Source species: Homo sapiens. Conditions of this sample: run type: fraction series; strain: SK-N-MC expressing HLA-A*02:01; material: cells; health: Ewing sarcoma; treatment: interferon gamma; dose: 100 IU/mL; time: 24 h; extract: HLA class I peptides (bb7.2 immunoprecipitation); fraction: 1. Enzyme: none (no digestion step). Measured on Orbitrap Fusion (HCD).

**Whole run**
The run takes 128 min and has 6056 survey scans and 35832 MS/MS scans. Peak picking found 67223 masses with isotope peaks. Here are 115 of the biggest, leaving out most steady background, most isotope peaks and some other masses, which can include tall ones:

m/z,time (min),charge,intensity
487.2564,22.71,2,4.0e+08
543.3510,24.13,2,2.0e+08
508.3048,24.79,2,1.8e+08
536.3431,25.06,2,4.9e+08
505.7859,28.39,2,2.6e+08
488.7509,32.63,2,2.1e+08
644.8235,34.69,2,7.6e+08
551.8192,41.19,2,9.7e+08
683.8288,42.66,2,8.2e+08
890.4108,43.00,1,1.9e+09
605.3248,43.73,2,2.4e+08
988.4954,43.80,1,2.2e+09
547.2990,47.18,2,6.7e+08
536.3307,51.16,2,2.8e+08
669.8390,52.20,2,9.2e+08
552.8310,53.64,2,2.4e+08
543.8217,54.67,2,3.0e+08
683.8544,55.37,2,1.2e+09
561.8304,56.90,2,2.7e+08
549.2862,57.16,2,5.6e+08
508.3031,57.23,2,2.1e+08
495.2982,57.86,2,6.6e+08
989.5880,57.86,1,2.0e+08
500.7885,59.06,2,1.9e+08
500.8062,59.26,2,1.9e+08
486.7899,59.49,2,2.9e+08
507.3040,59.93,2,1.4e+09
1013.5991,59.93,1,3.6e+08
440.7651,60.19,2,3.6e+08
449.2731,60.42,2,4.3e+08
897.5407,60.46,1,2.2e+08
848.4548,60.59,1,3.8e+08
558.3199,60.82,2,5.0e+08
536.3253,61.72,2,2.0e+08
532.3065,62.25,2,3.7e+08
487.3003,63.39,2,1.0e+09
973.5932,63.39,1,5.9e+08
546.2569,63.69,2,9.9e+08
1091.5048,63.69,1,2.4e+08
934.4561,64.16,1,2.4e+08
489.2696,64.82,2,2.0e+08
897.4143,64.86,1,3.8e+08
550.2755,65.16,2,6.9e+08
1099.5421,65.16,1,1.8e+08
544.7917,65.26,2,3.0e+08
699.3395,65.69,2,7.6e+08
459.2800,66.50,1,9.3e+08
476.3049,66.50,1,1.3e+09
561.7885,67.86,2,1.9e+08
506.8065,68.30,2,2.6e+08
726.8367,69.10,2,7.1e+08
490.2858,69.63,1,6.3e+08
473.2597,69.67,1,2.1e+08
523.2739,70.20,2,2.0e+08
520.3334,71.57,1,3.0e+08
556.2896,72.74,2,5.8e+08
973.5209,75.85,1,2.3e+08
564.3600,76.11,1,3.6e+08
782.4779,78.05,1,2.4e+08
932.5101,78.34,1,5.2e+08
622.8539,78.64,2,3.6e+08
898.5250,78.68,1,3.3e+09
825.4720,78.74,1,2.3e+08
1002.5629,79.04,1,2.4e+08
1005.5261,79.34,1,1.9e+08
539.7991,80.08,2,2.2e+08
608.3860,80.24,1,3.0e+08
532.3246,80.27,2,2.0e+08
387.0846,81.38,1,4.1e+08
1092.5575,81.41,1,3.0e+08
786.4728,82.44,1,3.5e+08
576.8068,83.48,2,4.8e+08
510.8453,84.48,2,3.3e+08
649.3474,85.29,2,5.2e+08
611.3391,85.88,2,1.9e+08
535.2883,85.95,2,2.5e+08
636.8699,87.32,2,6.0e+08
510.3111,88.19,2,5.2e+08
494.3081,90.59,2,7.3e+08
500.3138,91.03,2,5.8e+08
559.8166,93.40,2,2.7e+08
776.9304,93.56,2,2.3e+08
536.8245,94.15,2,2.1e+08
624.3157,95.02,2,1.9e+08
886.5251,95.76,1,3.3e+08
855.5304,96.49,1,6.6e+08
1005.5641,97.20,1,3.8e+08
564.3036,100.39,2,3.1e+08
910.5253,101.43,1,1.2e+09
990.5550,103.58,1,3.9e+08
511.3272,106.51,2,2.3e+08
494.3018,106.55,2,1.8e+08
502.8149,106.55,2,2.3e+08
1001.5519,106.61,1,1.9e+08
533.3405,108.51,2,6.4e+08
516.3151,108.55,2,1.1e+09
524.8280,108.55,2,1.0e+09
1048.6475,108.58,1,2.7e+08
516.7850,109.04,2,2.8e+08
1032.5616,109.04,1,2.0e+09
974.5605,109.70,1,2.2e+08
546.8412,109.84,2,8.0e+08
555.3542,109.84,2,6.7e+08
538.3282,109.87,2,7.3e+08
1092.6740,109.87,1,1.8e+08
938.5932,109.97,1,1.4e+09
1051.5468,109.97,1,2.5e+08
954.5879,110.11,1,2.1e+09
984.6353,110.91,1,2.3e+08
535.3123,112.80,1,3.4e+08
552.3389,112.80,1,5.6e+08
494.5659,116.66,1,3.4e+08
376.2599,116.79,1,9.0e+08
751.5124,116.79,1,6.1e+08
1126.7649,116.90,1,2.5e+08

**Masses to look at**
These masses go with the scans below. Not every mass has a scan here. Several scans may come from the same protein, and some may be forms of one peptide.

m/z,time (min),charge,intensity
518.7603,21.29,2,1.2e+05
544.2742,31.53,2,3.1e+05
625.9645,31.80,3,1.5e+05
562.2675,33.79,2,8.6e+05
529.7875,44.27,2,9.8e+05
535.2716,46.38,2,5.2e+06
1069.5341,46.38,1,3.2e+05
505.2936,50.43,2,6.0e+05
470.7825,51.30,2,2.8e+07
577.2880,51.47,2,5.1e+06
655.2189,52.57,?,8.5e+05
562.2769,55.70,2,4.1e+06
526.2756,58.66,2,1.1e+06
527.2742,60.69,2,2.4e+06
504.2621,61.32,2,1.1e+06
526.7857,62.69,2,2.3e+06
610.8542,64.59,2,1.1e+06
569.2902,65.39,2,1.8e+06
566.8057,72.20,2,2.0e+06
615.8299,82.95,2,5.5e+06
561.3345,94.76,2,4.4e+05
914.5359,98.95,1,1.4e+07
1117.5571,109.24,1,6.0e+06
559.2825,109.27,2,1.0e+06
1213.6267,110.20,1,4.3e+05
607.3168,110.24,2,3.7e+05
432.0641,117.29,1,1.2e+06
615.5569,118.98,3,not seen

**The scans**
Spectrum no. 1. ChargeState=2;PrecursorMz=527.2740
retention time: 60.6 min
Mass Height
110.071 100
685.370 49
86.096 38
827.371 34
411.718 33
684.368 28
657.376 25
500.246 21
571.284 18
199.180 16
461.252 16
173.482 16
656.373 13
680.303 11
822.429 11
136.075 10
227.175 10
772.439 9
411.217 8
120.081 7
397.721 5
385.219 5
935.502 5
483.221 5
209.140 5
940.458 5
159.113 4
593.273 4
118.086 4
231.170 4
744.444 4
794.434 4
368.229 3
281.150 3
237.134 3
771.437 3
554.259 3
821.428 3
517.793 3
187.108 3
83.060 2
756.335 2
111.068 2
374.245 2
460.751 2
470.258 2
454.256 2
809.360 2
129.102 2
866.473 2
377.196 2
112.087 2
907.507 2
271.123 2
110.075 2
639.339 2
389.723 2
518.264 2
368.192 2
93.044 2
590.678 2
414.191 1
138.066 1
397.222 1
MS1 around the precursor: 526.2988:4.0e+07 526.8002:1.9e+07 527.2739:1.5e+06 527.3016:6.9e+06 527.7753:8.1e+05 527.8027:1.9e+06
Annotated peaks:
377.20 y3 +MRA
593.27 y5 +SE
680.30 y6 +S
827.37 y7 +F
414.19 y7 2+
940.46 y8 +L
227.18 b2 +IL
374.25 b3 +F
809.36 y7-H2O
199.18 a2
518.26 parent-H2O 2+
86.10 immonium L/I
112.09 immonium R-NH3
120.08 immonium F
Plausible peptides:
1) ILFSSEMRA [99%]
From: Protein polybromo-1 (PBRM1, Q86U86)
Probable co-eluting peptide: RLDDAIHVL (2+, m/z 526.30): y2 231.17, y3 368.23, b3 385.22, b4 500.25, b5 571.28, b6 684.37, b7 821.43

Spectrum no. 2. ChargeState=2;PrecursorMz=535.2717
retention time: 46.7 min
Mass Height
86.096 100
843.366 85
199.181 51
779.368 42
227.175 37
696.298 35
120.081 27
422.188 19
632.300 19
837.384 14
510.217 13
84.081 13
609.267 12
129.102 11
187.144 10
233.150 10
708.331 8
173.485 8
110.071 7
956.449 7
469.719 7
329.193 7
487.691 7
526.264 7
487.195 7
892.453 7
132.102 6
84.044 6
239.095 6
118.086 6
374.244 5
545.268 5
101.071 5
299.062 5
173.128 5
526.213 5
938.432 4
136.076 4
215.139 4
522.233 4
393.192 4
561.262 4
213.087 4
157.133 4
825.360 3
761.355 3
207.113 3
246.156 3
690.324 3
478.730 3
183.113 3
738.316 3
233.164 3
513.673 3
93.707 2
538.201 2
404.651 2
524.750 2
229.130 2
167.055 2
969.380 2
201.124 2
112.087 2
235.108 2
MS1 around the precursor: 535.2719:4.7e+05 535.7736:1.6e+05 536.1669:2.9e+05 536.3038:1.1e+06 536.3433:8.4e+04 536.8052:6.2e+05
Compared with scan 1, this peptide measures about 16.00 Da heavier. Recurring here: scan 1's b2 and b3. Shifted by that mass, divided by the ion's charge: that scan's y3 to 393.19, y5 to 609.27, y6 to 696.30, y7 to 843.37, y7 2+ to 422.19.
Annotated peaks:
246.16 y2 +RA
393.19 y3 +M(+15.99)
522.23 y4 +E
609.27 y5 +S
696.30 y6 +S
843.37 y7 +F
422.19 y7 2+
956.45 y8 +L
478.73 y8 2+
227.18 b2 +IL
374.24 b3 +F
229.13 y2-NH3
329.19 y3-CH4SO
545.27 y5-CH4SO
632.30 y6-CH4SO
779.37 y7-CH4SO
825.36 y7-H2O
892.45 y8-CH4SO
938.43 y8-H2O
469.72 y8-H2O 2+
199.18 a2
526.26 parent-H2O 2+
207.11 FS-CO internal
235.11 FS internal
84.04 immonium E-H2O
86.10 immonium L/I
112.09 immonium R-NH3
120.08 immonium F
Plausible peptides:
1) ILFSSEM(+15.99)RA [99%]
From: Protein polybromo-1 (PBRM1, Q86U86)

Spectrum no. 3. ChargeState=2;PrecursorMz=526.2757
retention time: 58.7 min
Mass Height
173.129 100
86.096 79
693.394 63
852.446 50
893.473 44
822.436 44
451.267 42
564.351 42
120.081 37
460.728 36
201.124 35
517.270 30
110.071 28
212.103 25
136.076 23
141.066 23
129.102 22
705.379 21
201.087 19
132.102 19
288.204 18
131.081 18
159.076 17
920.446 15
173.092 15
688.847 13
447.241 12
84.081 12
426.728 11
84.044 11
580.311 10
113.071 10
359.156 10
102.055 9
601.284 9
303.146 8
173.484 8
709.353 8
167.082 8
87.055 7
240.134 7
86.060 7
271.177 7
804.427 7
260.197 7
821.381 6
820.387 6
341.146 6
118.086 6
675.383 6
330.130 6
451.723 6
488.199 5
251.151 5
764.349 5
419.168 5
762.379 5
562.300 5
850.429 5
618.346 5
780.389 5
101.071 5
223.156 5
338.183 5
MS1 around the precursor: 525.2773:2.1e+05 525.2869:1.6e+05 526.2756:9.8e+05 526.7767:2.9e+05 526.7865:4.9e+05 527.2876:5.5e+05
Annotated peaks:
132.10 y1 +L
288.20 y2 +R
451.27 y3 +Y
564.35 y4 +L
693.39 y5 +E
822.44 y6 +E
893.47 y7 +A
447.24 y7 2+
159.08 b2 +GT
359.16 b4 +AE
488.20 b5 +E
601.28 b6 +L
764.35 b7 +Y
920.45 b8 +R
460.73 b8 2+
271.18 y2-NH3
675.38 y5-H2O
804.43 y6-H2O
141.07 b2-H2O
212.10 b3-H2O
341.15 b4-H2O
451.72 b8-H2O 2+
131.08 a2
517.27 parent-H2O 2+
173.09 TA internal
201.09 AE internal
330.13 AEE internal
562.30 ELYR internal
84.04 immonium E-H2O
86.10 immonium L/I
102.06 immonium E
136.08 immonium Y
Plausible peptides:
1) GTAEELYRL [99%]
From: Coronin-1B (CORO1B, Q9BR76)

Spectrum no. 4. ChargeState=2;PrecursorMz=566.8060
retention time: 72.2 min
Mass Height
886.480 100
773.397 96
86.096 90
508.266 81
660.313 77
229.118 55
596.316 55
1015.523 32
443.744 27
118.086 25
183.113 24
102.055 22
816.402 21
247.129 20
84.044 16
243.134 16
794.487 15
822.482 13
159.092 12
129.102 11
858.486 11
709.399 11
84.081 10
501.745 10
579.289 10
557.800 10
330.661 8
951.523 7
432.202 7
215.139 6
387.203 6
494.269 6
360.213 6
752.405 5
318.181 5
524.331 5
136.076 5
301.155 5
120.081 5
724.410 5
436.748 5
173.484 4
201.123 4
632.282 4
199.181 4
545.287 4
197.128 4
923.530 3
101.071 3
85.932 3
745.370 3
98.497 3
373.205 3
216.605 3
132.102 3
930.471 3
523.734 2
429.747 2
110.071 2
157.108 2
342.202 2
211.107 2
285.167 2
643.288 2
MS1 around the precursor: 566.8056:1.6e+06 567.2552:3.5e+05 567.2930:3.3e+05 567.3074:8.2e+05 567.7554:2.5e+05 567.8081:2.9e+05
Annotated peaks:
118.09 y1 +V
247.13 y2 +E
360.21 y3 +L
285.17 b2 +RQ
432.20 b3 +M(+15.99)
545.29 b4 +L
660.31 b5 +D
330.66 b5 2+
773.40 b6 +I
387.20 b6 2+
886.48 b7 +L
443.74 b7 2+
1015.52 b8 +E
508.27 b8 2+
229.12 y2-H2O
342.20 y3-H2O
596.32 b5-CH4SO
643.29 b5-NH3
709.40 b6-CH4SO
822.48 b7-CH4SO
951.52 b8-CH4SO
858.49 a7
557.80 parent-H2O 2+
215.14 LE-CO internal
243.13 LE internal
84.04 immonium E-H2O
86.10 immonium L/I
101.07 immonium Q
102.06 immonium E
Plausible peptides:
1) RQM(+15.99)LDILEV [99%]
From: DNA excision repair protein ERCC-6 (ERCC6, Q03468)

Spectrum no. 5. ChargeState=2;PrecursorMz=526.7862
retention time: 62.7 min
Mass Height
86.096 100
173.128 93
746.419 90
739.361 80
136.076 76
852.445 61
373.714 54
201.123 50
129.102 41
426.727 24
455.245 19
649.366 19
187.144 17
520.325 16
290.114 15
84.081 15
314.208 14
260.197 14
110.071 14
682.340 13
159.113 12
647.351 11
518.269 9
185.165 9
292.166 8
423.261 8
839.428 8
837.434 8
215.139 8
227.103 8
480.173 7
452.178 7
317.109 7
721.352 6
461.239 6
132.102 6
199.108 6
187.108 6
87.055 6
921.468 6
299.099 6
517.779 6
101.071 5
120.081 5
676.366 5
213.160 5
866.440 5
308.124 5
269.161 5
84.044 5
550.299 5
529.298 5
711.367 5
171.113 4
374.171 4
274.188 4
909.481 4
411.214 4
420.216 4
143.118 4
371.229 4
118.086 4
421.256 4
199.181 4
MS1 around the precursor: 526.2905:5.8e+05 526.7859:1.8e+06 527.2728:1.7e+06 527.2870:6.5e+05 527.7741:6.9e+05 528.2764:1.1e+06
Annotated peaks:
132.10 y1 +L
260.20 y2 +K
423.26 y3 +Y
682.34 y6 +GSD
739.36 y7 +G
852.45 y8 +I
426.73 y8 2+
201.12 b2 +SL
314.21 b3 +I
371.23 b4 +G
921.47 b9
461.24 b9 2+
721.35 y7-H2O
173.13 a2
517.78 parent-H2O 2+
518.27 parent-NH3 2+
143.12 IG-CO internal
171.11 IG internal
292.17 YK internal
317.11 GGSD internal
84.08 immonium K-NH3
86.10 immonium L/I
136.08 immonium Y
Plausible peptides:
1) SLIGGSDYKL [99%]
From: AP-3 complex subunit sigma-2 (AP3S2, P59780)
Probable co-eluting peptide: GSYPEFVRV (2+, m/z 527.27): y1 118.09, y2 274.19, b3 308.12, y4 520.33, y5 649.37, y6 746.42, y7 909.48

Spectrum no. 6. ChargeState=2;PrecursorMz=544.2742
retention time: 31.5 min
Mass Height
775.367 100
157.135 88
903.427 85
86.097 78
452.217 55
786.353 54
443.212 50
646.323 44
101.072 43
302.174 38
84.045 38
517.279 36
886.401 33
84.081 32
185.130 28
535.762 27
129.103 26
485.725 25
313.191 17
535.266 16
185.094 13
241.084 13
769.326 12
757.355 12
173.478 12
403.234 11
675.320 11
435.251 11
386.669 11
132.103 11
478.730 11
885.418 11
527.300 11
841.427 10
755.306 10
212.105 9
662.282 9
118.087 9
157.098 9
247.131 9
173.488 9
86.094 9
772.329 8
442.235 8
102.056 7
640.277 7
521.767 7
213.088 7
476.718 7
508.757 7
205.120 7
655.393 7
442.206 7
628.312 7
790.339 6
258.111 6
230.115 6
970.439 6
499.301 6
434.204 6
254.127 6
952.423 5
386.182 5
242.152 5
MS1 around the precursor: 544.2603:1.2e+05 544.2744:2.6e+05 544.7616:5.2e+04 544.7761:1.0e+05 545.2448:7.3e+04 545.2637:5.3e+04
Annotated peaks:
132.10 y1 +L
247.13 y2 +D
403.23 y3 +R
517.28 y4 +N
646.32 y5 +E
775.37 y6 +E
903.43 y7 +Q
452.22 y7 2+
508.76 y8 2+ +L
185.13 b2 +AL
313.19 b3 +Q
442.24 b4 +E
841.43 b7 +ENR
478.73 b8 2+ +D
628.31 y5-H2O
757.36 y6-H2O
885.42 y7-H2O
886.40 y7-NH3
443.21 y7-H2O 2+
157.14 a2
535.76 parent-NH3 2+
230.12 QE-CO internal
242.15 LQ internal
258.11 QE internal
386.18 NRD internal
84.05 immonium E-H2O
86.10 immonium L/I
101.07 immonium Q
102.06 immonium E
Plausible peptides:
1) ALQEENRDL [99%]
From: Coiled-coil domain-containing protein 6 (CCDC6, Q16204)

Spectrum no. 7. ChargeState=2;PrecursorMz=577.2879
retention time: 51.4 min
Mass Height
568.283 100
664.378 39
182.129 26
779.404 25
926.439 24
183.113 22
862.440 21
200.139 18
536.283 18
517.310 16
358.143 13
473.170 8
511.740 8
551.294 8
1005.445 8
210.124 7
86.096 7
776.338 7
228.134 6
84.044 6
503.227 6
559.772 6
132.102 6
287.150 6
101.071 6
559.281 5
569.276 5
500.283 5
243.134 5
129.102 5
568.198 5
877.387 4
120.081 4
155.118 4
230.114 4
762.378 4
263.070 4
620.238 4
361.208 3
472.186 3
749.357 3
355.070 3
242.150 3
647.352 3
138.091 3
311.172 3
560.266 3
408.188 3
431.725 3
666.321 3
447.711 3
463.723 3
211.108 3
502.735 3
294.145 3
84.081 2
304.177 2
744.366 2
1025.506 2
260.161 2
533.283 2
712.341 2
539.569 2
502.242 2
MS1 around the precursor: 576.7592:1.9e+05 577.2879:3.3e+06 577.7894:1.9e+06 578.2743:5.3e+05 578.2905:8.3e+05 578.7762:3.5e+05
Annotated peaks:
132.10 y1 +L
260.16 y2 +Q
361.21 y3 +T
517.31 y4 +R
664.38 y5 +F
779.40 y6 +D
926.44 y7 +M(+15.99)
463.72 y7 2+
1025.51 y8 +V
228.13 b2 +QV
447.71 b7 2+
511.74 b8 2+ +Q
242.15 y2-H2O
243.13 y2-NH3
500.28 y4-NH3
647.35 y5-NH3
762.38 y6-NH3
862.44 y7-CH4SO
431.73 y7-CH4SO 2+
210.12 b2-H2O
211.11 b2-NH3
311.17 b3-CH4SO
358.14 b3-NH3
472.19 b4-H2O
473.17 b4-NH3
620.24 b5-NH3
776.34 b6-NH3
877.39 b7-NH3
1005.45 b8-NH3
502.74 b8-H2O 2+
503.23 b8-NH3 2+
101.07 a1
200.14 a2
568.28 parent-H2O 2+
230.11 TQ internal
263.07 M(+15.99)D internal
304.18 FR internal
533.28 FRTQ internal
84.04 immonium Q-NH3
86.10 immonium L/I
120.08 immonium F
Plausible peptides:
1) QVM(+15.99)DFRTQL [99%]
From: Glutathione S-transferase Mu 3 (GSTM3, P21266)

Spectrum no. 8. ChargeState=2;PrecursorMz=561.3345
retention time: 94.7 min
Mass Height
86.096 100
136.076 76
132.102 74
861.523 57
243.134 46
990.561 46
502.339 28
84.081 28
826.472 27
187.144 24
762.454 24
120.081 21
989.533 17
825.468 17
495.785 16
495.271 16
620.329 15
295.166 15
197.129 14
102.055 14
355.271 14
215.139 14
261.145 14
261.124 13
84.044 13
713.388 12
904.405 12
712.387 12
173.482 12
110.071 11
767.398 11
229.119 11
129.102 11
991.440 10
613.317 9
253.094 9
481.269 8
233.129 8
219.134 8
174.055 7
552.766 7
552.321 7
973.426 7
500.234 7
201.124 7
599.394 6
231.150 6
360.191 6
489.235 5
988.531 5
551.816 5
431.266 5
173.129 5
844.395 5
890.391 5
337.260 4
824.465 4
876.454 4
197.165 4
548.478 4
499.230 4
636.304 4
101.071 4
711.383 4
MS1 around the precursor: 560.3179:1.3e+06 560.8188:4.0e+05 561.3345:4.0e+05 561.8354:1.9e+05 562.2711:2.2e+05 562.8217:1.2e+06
Annotated peaks:
132.10 y1 +L
261.15 y2 +E
620.33 y5 +PYV
767.40 y6 +F
355.27 b3 +KLI
502.34 b4 +F
599.39 b5 +P
762.45 b6 +Y
861.52 b7 +V
431.27 b7 2+
990.56 b8 +E
495.79 b8 2+
243.13 y2-H2O
337.26 b3-H2O
201.12 VE-CO internal
229.12 VE internal
233.13 PY-CO internal
261.12 PY internal
360.19 PYV internal
489.24 PYVE internal
84.04 immonium E-H2O
84.08 immonium K-NH3
86.10 immonium L/I
102.06 immonium E
120.08 immonium F
136.08 immonium Y
Plausible peptides:
1) KLIFPYVEL [99%]
From: Isocitrate dehydrogenase [NADP] cytoplasmic (IDH1, O75874)

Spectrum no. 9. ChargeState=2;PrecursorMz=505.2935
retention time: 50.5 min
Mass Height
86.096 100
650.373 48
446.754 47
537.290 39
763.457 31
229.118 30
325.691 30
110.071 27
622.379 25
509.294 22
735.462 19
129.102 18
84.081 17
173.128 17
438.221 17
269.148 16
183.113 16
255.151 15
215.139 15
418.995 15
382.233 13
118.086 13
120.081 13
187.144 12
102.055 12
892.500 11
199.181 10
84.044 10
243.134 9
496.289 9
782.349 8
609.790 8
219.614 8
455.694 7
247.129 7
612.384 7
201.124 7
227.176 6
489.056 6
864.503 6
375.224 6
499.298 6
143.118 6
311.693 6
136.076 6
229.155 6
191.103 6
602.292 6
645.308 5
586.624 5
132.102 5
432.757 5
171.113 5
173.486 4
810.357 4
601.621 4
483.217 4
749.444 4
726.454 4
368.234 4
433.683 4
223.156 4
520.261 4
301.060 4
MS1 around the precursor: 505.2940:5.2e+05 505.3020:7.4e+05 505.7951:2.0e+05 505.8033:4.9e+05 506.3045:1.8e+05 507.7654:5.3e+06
Annotated peaks:
118.09 y1 +V
247.13 y2 +E
438.22 b4
219.61 b4 2+
537.29 b5 +V
269.15 b5 2+
650.37 b6 +L
325.69 b6 2+
763.46 b7 +L
382.23 b7 2+
892.50 b8 +E
446.75 b8 2+
229.12 y2-H2O
520.26 b5-NH3
509.29 a5
622.38 a6
735.46 a7
864.50 a8
496.29 parent-H2O 2+
199.18 LL-CO internal
215.14 LE-CO internal
227.18 LL internal
243.13 LE internal
84.04 immonium E-H2O
86.10 immonium L/I
102.06 immonium E
110.07 immonium H
Plausible peptides:
1) RSHGVLLEV [99%]
From: MIT domain-containing protein 1 (MITD1, Q8WV92)

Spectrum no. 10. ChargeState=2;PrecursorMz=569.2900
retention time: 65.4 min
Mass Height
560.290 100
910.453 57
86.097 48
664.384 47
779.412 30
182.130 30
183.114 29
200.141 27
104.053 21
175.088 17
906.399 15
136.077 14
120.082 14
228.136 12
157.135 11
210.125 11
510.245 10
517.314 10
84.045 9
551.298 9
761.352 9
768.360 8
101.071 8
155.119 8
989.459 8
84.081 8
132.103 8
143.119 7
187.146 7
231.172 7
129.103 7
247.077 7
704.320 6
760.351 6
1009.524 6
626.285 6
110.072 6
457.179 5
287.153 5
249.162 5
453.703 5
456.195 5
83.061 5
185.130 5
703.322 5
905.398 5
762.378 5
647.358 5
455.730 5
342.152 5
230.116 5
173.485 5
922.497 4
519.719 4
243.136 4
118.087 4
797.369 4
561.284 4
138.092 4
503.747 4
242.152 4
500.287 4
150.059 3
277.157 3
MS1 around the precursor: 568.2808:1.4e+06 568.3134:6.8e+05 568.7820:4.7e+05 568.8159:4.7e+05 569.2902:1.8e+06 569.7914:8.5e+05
Relative to scan 7, the neutral mass is about 16.00 Da lighter. The peaks in common include that scan's b2, y1, y4, y5 and y6. Moved by the same mass, divided by the ion's charge: that scan's b8 2+ to 503.75, y7 to 910.45, y7 2+ to 455.73, y8 to 1009.52.
Annotated peaks:
132.10 y1 +L
517.31 y4 +RTQ
664.38 y5 +F
779.41 y6 +D
910.45 y7 +M
455.73 y7 2+
1009.52 y8 +V
228.14 b2 +QV
503.75 b8 2+
242.15 y2-H2O
243.14 y2-NH3
500.29 y4-NH3
647.36 y5-NH3
762.38 y6-NH3
210.13 b2-H2O
342.15 b3-NH3
456.20 b4-H2O
457.18 b4-NH3
760.35 b6-NH3
989.46 b8-NH3
101.07 a1
200.14 a2
560.29 parent-H2O 2+
230.12 TQ internal
247.08 MD internal
84.05 immonium Q-NH3
86.10 immonium L/I
104.05 immonium M
120.08 immonium F
Plausible peptides:
1) QVMDFRTQL [99%]
From: Glutathione S-transferase Mu 3 (GSTM3, P21266)

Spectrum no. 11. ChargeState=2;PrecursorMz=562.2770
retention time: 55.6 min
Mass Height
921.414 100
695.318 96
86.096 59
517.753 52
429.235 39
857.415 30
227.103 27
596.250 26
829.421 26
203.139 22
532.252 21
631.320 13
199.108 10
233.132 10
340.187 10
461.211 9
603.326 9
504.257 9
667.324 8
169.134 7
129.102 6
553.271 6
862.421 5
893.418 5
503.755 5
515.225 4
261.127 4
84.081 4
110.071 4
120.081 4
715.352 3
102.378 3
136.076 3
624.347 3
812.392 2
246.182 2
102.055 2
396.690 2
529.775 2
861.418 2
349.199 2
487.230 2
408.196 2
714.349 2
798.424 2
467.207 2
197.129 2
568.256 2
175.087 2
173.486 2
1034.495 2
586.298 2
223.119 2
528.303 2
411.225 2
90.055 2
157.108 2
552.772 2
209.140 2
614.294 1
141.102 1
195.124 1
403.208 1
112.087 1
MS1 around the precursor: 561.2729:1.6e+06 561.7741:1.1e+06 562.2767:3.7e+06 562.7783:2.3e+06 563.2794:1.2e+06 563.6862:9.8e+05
Annotated peaks:
90.06 y1 +A
203.14 y2 +L
429.24 y4 +PE
528.30 y5 +V
467.21 b3 +RM(+15.99)Y
596.25 b4 +E
695.32 b5 +V
396.69 b6 2+ +P
921.41 b7 +E
461.21 b7 2+
1034.50 b8 +L
517.75 b8 2+
411.23 y4-H2O
403.21 b3-CH4SO
532.25 b4-CH4SO
631.32 b5-CH4SO
857.42 b7-CH4SO
568.26 a4
667.32 a5
893.42 a7
553.27 parent-H2O 2+
169.13 VP-CO internal
197.13 VP internal
199.11 PE-CO internal
227.10 PE internal
340.19 PEL internal
86.10 immonium L/I
102.06 immonium E
112.09 immonium R-NH3
136.08 immonium Y
Plausible peptides:
1) RM(+15.99)YEVPELA [99%]
From: Ankyrin repeat and SOCS box protein 3 (ASB3, Q9Y575)

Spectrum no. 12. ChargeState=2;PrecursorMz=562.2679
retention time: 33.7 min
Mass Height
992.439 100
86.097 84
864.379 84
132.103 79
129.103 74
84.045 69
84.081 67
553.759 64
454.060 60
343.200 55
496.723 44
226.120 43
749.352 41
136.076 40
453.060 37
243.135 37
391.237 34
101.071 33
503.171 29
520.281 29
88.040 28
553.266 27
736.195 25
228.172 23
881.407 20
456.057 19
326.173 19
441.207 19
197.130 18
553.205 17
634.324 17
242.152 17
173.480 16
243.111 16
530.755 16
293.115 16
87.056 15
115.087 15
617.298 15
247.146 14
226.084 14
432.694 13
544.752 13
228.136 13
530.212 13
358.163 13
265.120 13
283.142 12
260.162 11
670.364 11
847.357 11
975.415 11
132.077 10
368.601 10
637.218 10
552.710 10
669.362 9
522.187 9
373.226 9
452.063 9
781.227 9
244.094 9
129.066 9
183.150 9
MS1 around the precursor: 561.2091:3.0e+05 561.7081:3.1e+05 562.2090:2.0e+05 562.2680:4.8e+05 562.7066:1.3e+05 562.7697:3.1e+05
Annotated peaks:
132.10 y1 +L
260.16 y2 +Q
228.17 b2 +KV
391.24 b3 +Y
520.28 b4 +E
634.32 b5 +N
749.35 b6 +D
864.38 b7 +D
432.69 b7 2+
992.44 b8 +Q
496.72 b8 2+
242.15 y2-H2O
243.14 y2-NH3
358.16 y3-NH3
373.23 b3-H2O
617.30 b5-NH3
847.36 b7-NH3
975.42 b8-NH3
553.27 parent-H2O 2+
553.76 parent-NH3 2+
226.08 EN-H2O internal
244.09 EN internal
265.12 YE-CO internal
293.12 YE internal
522.19 YEND internal
84.05 immonium E-H2O
84.08 immonium K-NH3
86.10 immonium L/I
87.06 immonium N
88.04 immonium D
101.07 immonium Q
136.08 immonium Y
Plausible peptides:
1) KVYENDDQL [99%]
From: Mesoderm induction early response protein 1 (MIER1, Q8N108)

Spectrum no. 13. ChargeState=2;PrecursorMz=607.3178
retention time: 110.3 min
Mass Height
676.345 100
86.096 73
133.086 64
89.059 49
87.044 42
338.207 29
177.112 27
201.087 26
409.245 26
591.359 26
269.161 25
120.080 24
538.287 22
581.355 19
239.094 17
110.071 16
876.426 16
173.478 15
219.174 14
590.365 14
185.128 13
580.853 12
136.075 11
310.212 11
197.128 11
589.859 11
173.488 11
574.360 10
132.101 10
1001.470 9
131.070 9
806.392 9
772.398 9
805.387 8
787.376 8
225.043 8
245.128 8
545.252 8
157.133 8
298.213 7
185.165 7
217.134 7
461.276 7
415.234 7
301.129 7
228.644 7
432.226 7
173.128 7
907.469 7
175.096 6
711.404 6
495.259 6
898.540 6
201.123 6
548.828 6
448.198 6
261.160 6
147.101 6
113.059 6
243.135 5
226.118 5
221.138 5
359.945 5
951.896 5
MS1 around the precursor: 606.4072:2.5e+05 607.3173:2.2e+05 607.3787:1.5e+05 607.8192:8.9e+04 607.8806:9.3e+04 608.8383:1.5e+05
Annotated peaks:
132.10 y1 +L
269.16 y2 +H
432.23 y3 +Y
676.35 y5 +PF
805.39 y6 +E
876.43 y7 +A
495.26 y8 2+ +I
338.21 b3 +(-17.03)-QLI
409.25 b4 +A
538.29 b5 +E
787.38 y6-H2O
197.13 a2
310.21 a3
157.13 IA-CO internal
185.13 IA internal
201.09 AE internal
217.13 PF-CO internal
245.13 PF internal
298.21 LIA internal
301.13 YH internal
448.20 FYH internal
545.25 PFYH internal
86.10 immonium L/I
110.07 immonium H
120.08 immonium F
136.08 immonium Y
Plausible peptides:
1) (-17.03)-QLIAEPFYHL [99%]
From: Protein polybromo-1 (PBRM1, Q86U86)

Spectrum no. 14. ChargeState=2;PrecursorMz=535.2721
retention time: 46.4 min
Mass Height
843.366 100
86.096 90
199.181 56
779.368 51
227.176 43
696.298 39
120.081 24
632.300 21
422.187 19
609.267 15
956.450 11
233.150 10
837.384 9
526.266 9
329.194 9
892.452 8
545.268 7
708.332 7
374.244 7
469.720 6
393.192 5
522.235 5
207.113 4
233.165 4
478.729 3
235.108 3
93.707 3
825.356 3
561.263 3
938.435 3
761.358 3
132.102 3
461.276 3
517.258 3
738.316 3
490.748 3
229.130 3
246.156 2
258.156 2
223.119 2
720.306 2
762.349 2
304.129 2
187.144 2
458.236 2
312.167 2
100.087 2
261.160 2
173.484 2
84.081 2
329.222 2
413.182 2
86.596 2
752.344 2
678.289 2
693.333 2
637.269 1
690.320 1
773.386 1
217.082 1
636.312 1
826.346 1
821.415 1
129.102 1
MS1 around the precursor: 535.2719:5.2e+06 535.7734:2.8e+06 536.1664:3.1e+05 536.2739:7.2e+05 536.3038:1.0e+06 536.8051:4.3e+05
Same precursor as scan 2 and at about the same time. Shared peaks include that scan's y3, y4, y5, y6, y7, y7 2+, y8 and y8 2+.
Annotated peaks:
246.16 y2 +RA
393.19 y3 +M(+15.99)
522.24 y4 +E
609.27 y5 +S
696.30 y6 +S
843.37 y7 +F
422.19 y7 2+
956.45 y8 +L
478.73 y8 2+
227.18 b2 +IL
374.24 b3 +F
461.28 b4 +S
490.75 b8 2+
229.13 y2-NH3
329.19 y3-CH4SO
458.24 y4-CH4SO
545.27 y5-CH4SO
632.30 y6-CH4SO
678.29 y6-H2O
779.37 y7-CH4SO
825.36 y7-H2O
826.35 y7-NH3
413.18 y7-H2O 2+
892.45 y8-CH4SO
938.44 y8-H2O
469.72 y8-H2O 2+
199.18 a2
526.27 parent-H2O 2+
207.11 FS-CO internal
217.08 SE internal
233.17 LF-CO internal
235.11 FS internal
261.16 LF internal
86.10 immonium L/I
120.08 immonium F
Plausible peptides:
1) ILFSSEM(+15.99)RA [99%]
From: Protein polybromo-1 (PBRM1, Q86U86)

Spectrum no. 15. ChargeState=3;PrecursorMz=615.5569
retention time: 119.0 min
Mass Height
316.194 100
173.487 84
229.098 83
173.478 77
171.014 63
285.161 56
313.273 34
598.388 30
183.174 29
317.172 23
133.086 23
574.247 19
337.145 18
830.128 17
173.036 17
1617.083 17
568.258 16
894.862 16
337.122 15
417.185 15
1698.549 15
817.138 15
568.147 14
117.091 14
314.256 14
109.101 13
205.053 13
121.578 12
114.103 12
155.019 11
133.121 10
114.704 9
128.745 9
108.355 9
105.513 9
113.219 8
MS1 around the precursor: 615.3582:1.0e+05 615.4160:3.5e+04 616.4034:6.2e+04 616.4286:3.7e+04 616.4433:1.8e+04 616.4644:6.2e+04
Annotated peaks: nothing assigned
Plausible peptides: none found

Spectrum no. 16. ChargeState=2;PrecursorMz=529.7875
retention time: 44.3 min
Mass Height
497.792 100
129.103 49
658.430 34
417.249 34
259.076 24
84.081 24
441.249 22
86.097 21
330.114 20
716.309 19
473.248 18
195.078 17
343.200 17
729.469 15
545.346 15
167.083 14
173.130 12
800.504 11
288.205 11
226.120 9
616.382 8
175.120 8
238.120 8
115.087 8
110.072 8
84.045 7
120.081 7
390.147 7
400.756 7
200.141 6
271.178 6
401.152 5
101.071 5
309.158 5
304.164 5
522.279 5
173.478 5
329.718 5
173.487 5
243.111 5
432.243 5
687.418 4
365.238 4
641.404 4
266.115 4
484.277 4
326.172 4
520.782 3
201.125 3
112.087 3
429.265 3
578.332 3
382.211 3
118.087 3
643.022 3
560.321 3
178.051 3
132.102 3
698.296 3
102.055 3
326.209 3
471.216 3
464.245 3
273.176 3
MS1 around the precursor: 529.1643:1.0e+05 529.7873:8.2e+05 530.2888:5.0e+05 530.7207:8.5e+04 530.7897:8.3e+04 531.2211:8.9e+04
Annotated peaks:
132.10 y1 +L
288.21 y2 +R
417.25 y3 +E
658.43 y5 +KL
329.72 y5 2+
729.47 y6 +A
365.24 y6 2+
800.50 y7 +A
400.76 y7 2+
259.08 b2 +(-17.03)-QM(+15.99)
330.11 b3 +A
401.15 b4 +A
464.25 b8 2+
271.18 y2-NH3
641.40 y5-NH3
195.08 b2-CH4SO
266.12 b3-CH4SO
578.33 b6-CH4SO
84.05 a1
497.79 parent-CH4SO 2+
520.78 parent-H2O 2+
84.08 immonium K-NH3
86.10 immonium L/I
101.07 immonium Q
102.06 immonium E
112.09 immonium R-NH3
Plausible peptides:
1) (-17.03)-QM(+15.99)AAKLERL [95%]
From: Stathmin (STMN1, P16949)

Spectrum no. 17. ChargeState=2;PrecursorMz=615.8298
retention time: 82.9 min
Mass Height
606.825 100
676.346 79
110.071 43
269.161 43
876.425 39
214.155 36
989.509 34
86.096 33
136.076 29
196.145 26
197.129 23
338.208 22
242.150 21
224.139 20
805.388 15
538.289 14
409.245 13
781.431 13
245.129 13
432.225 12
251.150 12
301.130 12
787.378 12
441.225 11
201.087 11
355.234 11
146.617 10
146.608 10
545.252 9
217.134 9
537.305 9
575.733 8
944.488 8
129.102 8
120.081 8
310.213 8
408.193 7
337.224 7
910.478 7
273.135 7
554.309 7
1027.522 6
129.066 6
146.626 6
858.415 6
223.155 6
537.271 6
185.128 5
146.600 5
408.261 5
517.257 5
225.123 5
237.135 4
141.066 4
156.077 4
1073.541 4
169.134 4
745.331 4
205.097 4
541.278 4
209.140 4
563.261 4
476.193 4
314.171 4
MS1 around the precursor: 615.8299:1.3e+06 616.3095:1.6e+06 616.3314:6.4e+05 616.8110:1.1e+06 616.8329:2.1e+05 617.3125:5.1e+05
Compared with scan 13, this peptide measures about 17.02 Da heavier. Recurring here: scan 13's y2, y3, y5, y6 and y7. Moved by the same mass: scan 13's b3 to 355.23.
Annotated peaks:
269.16 y2 +HL
432.23 y3 +Y
676.35 y5 +PF
805.39 y6 +E
876.43 y7 +A
989.51 y8 +I
242.15 b2 +QL
355.23 b3 +I
251.15 y2-H2O
787.38 y6-H2O
858.42 y7-H2O
224.14 b2-H2O
225.12 b2-NH3
337.22 b3-H2O
338.21 b3-NH3
408.26 b4-H2O
409.25 b4-NH3
537.31 b5-H2O
538.29 b5-NH3
781.43 b7-H2O
944.49 b8-H2O
541.28 b9-H2O 2+
214.16 a2
606.83 parent-H2O 2+
185.13 IA internal
201.09 AE internal
217.13 PF-CO internal
245.13 PF internal
273.14 YH-CO internal
301.13 YH internal
314.17 IAE internal
408.19 PFY internal
545.25 PFYH internal
86.10 immonium L/I
110.07 immonium H
120.08 immonium F
136.08 immonium Y
Plausible peptides:
1) QLIAEPFYHL [99%]
From: Protein polybromo-1 (PBRM1, Q86U86)
Probable co-eluting peptide: GTYENLIHVW (2+, m/z 616.31): y1 205.10, y3 441.23, y4 554.31, y7 910.48, b9 1027.52, y8 1073.54

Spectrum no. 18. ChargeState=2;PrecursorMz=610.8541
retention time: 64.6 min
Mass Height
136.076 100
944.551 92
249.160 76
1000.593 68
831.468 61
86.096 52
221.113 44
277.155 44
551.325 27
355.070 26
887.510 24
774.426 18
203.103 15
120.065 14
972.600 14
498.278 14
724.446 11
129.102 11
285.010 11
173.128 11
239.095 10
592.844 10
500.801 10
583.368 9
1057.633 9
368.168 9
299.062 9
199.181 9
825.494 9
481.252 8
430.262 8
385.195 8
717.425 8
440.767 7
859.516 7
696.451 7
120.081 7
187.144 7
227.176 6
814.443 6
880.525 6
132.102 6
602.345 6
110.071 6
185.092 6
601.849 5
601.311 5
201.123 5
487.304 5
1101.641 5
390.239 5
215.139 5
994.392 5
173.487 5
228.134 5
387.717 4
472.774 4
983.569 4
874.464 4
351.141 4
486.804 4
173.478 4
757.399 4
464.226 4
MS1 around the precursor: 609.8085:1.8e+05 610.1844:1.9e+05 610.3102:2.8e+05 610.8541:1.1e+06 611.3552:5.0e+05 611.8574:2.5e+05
Annotated peaks:
120.07 y1 +T
221.11 y2 +T
717.43 y6
831.47 y7 +N
944.55 y8 +I
1057.63 y9 +L
277.16 b2 +YL
390.24 b3 +I
774.43 b6 +NNR
387.72 b6 2+
887.51 b7 +L
1000.59 b8 +I
500.80 b8 2+
1101.64 b9 +T
551.33 b9 2+
203.10 y2-H2O
814.44 y7-NH3
757.40 b6-NH3
983.57 b8-NH3
249.16 a2
859.52 a7
972.60 a8
601.85 parent-H2O 2+
602.35 parent-NH3 2+
187.14 IT-CO internal
199.18 LI-CO internal
215.14 IT internal
227.18 LI internal
228.13 IN internal
385.20 NNR internal
498.28 INNR internal
86.10 immonium L/I
136.08 immonium Y
Plausible peptides:
1) YLINNRLITT [99%]
From: ATP synthase F(0) complex subunit a (MT-ATP6, P00846)

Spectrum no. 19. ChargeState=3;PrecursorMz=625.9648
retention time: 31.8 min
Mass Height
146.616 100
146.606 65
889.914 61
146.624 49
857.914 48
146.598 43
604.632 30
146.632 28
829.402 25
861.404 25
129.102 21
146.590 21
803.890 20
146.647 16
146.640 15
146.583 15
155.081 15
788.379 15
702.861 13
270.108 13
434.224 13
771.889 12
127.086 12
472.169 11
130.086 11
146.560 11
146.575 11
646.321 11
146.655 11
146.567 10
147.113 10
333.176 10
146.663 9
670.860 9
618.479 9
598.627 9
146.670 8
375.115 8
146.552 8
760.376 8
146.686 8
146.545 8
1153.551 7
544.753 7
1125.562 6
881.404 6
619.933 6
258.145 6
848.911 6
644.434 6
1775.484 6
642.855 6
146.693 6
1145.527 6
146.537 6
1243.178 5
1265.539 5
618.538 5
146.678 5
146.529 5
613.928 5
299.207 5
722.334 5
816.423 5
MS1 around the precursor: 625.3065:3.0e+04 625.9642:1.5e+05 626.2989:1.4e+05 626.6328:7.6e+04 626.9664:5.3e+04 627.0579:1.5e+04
Annotated peaks: nothing assigned
Plausible peptides: no reliable match

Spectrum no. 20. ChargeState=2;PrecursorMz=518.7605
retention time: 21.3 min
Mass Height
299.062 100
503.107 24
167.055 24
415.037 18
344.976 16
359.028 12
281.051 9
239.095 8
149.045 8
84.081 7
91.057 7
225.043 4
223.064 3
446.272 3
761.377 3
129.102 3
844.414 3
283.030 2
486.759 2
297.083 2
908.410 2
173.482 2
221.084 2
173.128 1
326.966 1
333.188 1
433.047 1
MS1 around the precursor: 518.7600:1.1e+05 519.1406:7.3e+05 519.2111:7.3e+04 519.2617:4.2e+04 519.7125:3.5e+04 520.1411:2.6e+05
Annotated peaks:
446.27 y4
761.38 y7 +EAD
908.41 y8 +M(+15.99)
844.41 y8-CH4SO
486.76 parent-CH4SO 2+
84.08 immonium K-NH3
Plausible peptides:
1) KM(+15.99)EADARSI [75%]
From: Polyadenylate-binding protein 2 (PABPN1, Q86U42), if the peptide is right

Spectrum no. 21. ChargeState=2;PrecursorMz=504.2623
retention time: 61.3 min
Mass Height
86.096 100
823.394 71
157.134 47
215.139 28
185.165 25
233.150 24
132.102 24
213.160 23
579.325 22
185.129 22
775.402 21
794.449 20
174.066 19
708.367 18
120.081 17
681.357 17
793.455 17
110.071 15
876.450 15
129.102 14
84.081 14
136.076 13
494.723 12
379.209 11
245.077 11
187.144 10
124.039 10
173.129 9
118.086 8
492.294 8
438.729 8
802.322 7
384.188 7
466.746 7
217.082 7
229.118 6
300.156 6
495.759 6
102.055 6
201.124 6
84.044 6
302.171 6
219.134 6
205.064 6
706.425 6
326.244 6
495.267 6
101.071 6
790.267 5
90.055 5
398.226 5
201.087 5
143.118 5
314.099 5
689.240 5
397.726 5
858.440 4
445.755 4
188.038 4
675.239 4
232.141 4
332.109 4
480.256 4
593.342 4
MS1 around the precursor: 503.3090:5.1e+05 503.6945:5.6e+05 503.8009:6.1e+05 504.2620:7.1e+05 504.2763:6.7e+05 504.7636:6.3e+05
Annotated peaks:
232.14 y2 +RG
379.21 y3 +F
492.29 y4 +L
579.33 y5 +S
708.37 y6 +E
823.39 y7 +D
185.13 b2 +AL
300.16 b3 +D
466.75 b8 2+
157.13 a2
314.10 DES-H2O internal
332.11 DES internal
84.04 immonium E-H2O
86.10 immonium L/I
102.06 immonium E
120.08 immonium F
Plausible peptides:
1) ALDESLFRG [99%]
From: Polyadenylate-binding protein 2 (PABPN1, Q86U42)

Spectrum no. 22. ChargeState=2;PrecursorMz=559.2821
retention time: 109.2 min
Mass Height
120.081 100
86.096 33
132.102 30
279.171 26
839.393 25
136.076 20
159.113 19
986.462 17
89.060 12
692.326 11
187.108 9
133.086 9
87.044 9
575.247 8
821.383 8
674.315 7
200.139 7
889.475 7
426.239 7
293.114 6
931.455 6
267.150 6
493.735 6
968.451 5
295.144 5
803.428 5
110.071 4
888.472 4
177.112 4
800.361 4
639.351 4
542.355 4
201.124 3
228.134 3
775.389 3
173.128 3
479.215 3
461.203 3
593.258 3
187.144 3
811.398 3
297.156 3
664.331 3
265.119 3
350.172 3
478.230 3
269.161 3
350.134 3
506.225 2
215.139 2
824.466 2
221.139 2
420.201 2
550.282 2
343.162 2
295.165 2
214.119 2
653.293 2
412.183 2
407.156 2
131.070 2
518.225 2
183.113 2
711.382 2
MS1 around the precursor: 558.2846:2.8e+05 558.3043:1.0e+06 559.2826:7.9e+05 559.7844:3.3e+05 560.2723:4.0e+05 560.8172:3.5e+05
Annotated peaks:
132.10 y1 +L
279.17 y2 +F
426.24 y3 +F
639.35 y6 +GGV
931.46 y8 +YE
187.11 b2 +SV
350.17 b3 +Y
479.22 b4 +E
593.26 b6 +GG
692.33 b7 +V
839.39 b8 +F
986.46 b9 +F
461.20 b4-H2O
518.23 b5-H2O
575.25 b6-H2O
674.32 b7-H2O
821.38 b8-H2O
968.45 b9-H2O
159.11 a2
664.33 a7
811.40 a8
550.28 parent-H2O 2+
214.12 GGV internal
265.12 YE-CO internal
267.15 FF-CO internal
293.11 YE internal
295.14 FF internal
343.16 EGGV internal
350.13 YEG internal
407.16 YEGG internal
86.10 immonium L/I
120.08 immonium F
136.08 immonium Y
Plausible peptides:
1) SVYEGGVFFL [99%]
From: Ubiquitin-conjugating enzyme E2 E1 (UBE2E1, P51965) (or a close relative)

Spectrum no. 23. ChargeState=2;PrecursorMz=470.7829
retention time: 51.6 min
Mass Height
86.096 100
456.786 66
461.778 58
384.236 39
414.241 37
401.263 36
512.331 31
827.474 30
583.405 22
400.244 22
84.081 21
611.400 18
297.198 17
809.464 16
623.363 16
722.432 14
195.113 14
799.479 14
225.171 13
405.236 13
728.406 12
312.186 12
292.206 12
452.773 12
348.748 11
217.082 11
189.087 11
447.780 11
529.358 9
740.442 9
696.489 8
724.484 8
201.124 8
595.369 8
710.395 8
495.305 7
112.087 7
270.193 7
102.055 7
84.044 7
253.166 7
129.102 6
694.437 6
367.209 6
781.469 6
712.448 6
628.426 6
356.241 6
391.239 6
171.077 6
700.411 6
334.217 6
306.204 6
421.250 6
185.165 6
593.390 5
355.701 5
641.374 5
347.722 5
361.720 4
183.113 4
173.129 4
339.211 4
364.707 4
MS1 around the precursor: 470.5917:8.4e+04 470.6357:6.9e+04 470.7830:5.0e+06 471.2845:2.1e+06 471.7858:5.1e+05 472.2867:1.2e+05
Annotated peaks: nothing assigned
Plausible peptides: unassigned

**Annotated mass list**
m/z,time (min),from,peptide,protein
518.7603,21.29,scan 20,KM(+15.99)EADARSI (uncertain),"PABPN1, if the peptide is right"
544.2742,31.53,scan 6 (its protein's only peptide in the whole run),ALQEENRDL,CCDC6 (rests on one peptide)
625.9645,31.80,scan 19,not assigned,-
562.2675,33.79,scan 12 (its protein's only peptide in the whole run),KVYENDDQL,MIER1 (rests on one peptide)
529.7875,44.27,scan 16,(-17.03)-QM(+15.99)AAKLERL,STMN1
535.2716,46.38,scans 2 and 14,ILFSSEM(+15.99)RA,PBRM1
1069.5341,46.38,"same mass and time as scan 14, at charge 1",ILFSSEM(+15.99)RA,PBRM1
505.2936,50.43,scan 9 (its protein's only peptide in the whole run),RSHGVLLEV,MITD1 (rests on one peptide)
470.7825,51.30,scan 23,not assigned,-
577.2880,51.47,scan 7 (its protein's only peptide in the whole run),QVM(+15.99)DFRTQL,GSTM3 (rests on one peptide)
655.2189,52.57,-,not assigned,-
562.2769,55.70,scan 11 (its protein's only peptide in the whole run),RM(+15.99)YEVPELA,ASB3 (rests on one peptide)
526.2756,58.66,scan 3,GTAEELYRL,CORO1B
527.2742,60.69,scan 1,ILFSSEMRA,PBRM1
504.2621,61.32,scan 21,ALDESLFRG,PABPN1
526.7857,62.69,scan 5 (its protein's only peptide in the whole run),SLIGGSDYKL,AP3S2 (rests on one peptide)
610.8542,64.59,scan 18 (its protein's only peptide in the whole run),YLINNRLITT,MT-ATP6 (rests on one peptide)
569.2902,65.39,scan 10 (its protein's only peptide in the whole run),QVMDFRTQL,GSTM3 (rests on one peptide)
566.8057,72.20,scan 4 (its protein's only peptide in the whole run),RQM(+15.99)LDILEV,ERCC6 (rests on one peptide)
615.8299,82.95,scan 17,QLIAEPFYHL,PBRM1
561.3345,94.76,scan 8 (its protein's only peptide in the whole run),KLIFPYVEL,IDH1 (rests on one peptide)
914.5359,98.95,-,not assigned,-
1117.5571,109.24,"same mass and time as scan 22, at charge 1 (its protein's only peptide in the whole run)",SVYEGGVFFL,UBE2E1 (or a close relative) (rests on one peptide)
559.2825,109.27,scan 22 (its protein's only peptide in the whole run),SVYEGGVFFL,UBE2E1 (or a close relative) (rests on one peptide)
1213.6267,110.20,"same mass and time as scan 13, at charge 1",(-17.03)-QLIAEPFYHL,PBRM1
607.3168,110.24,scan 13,(-17.03)-QLIAEPFYHL,PBRM1
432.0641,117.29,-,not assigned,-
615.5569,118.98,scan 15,not assigned,-

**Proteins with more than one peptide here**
- Scans 1, 2, 13, 14 and 17: 2 peptides of Protein polybromo-1 (PBRM1, Q86U86). These scans cover residues 402-411 and 1387-1395 of its 1689 residues.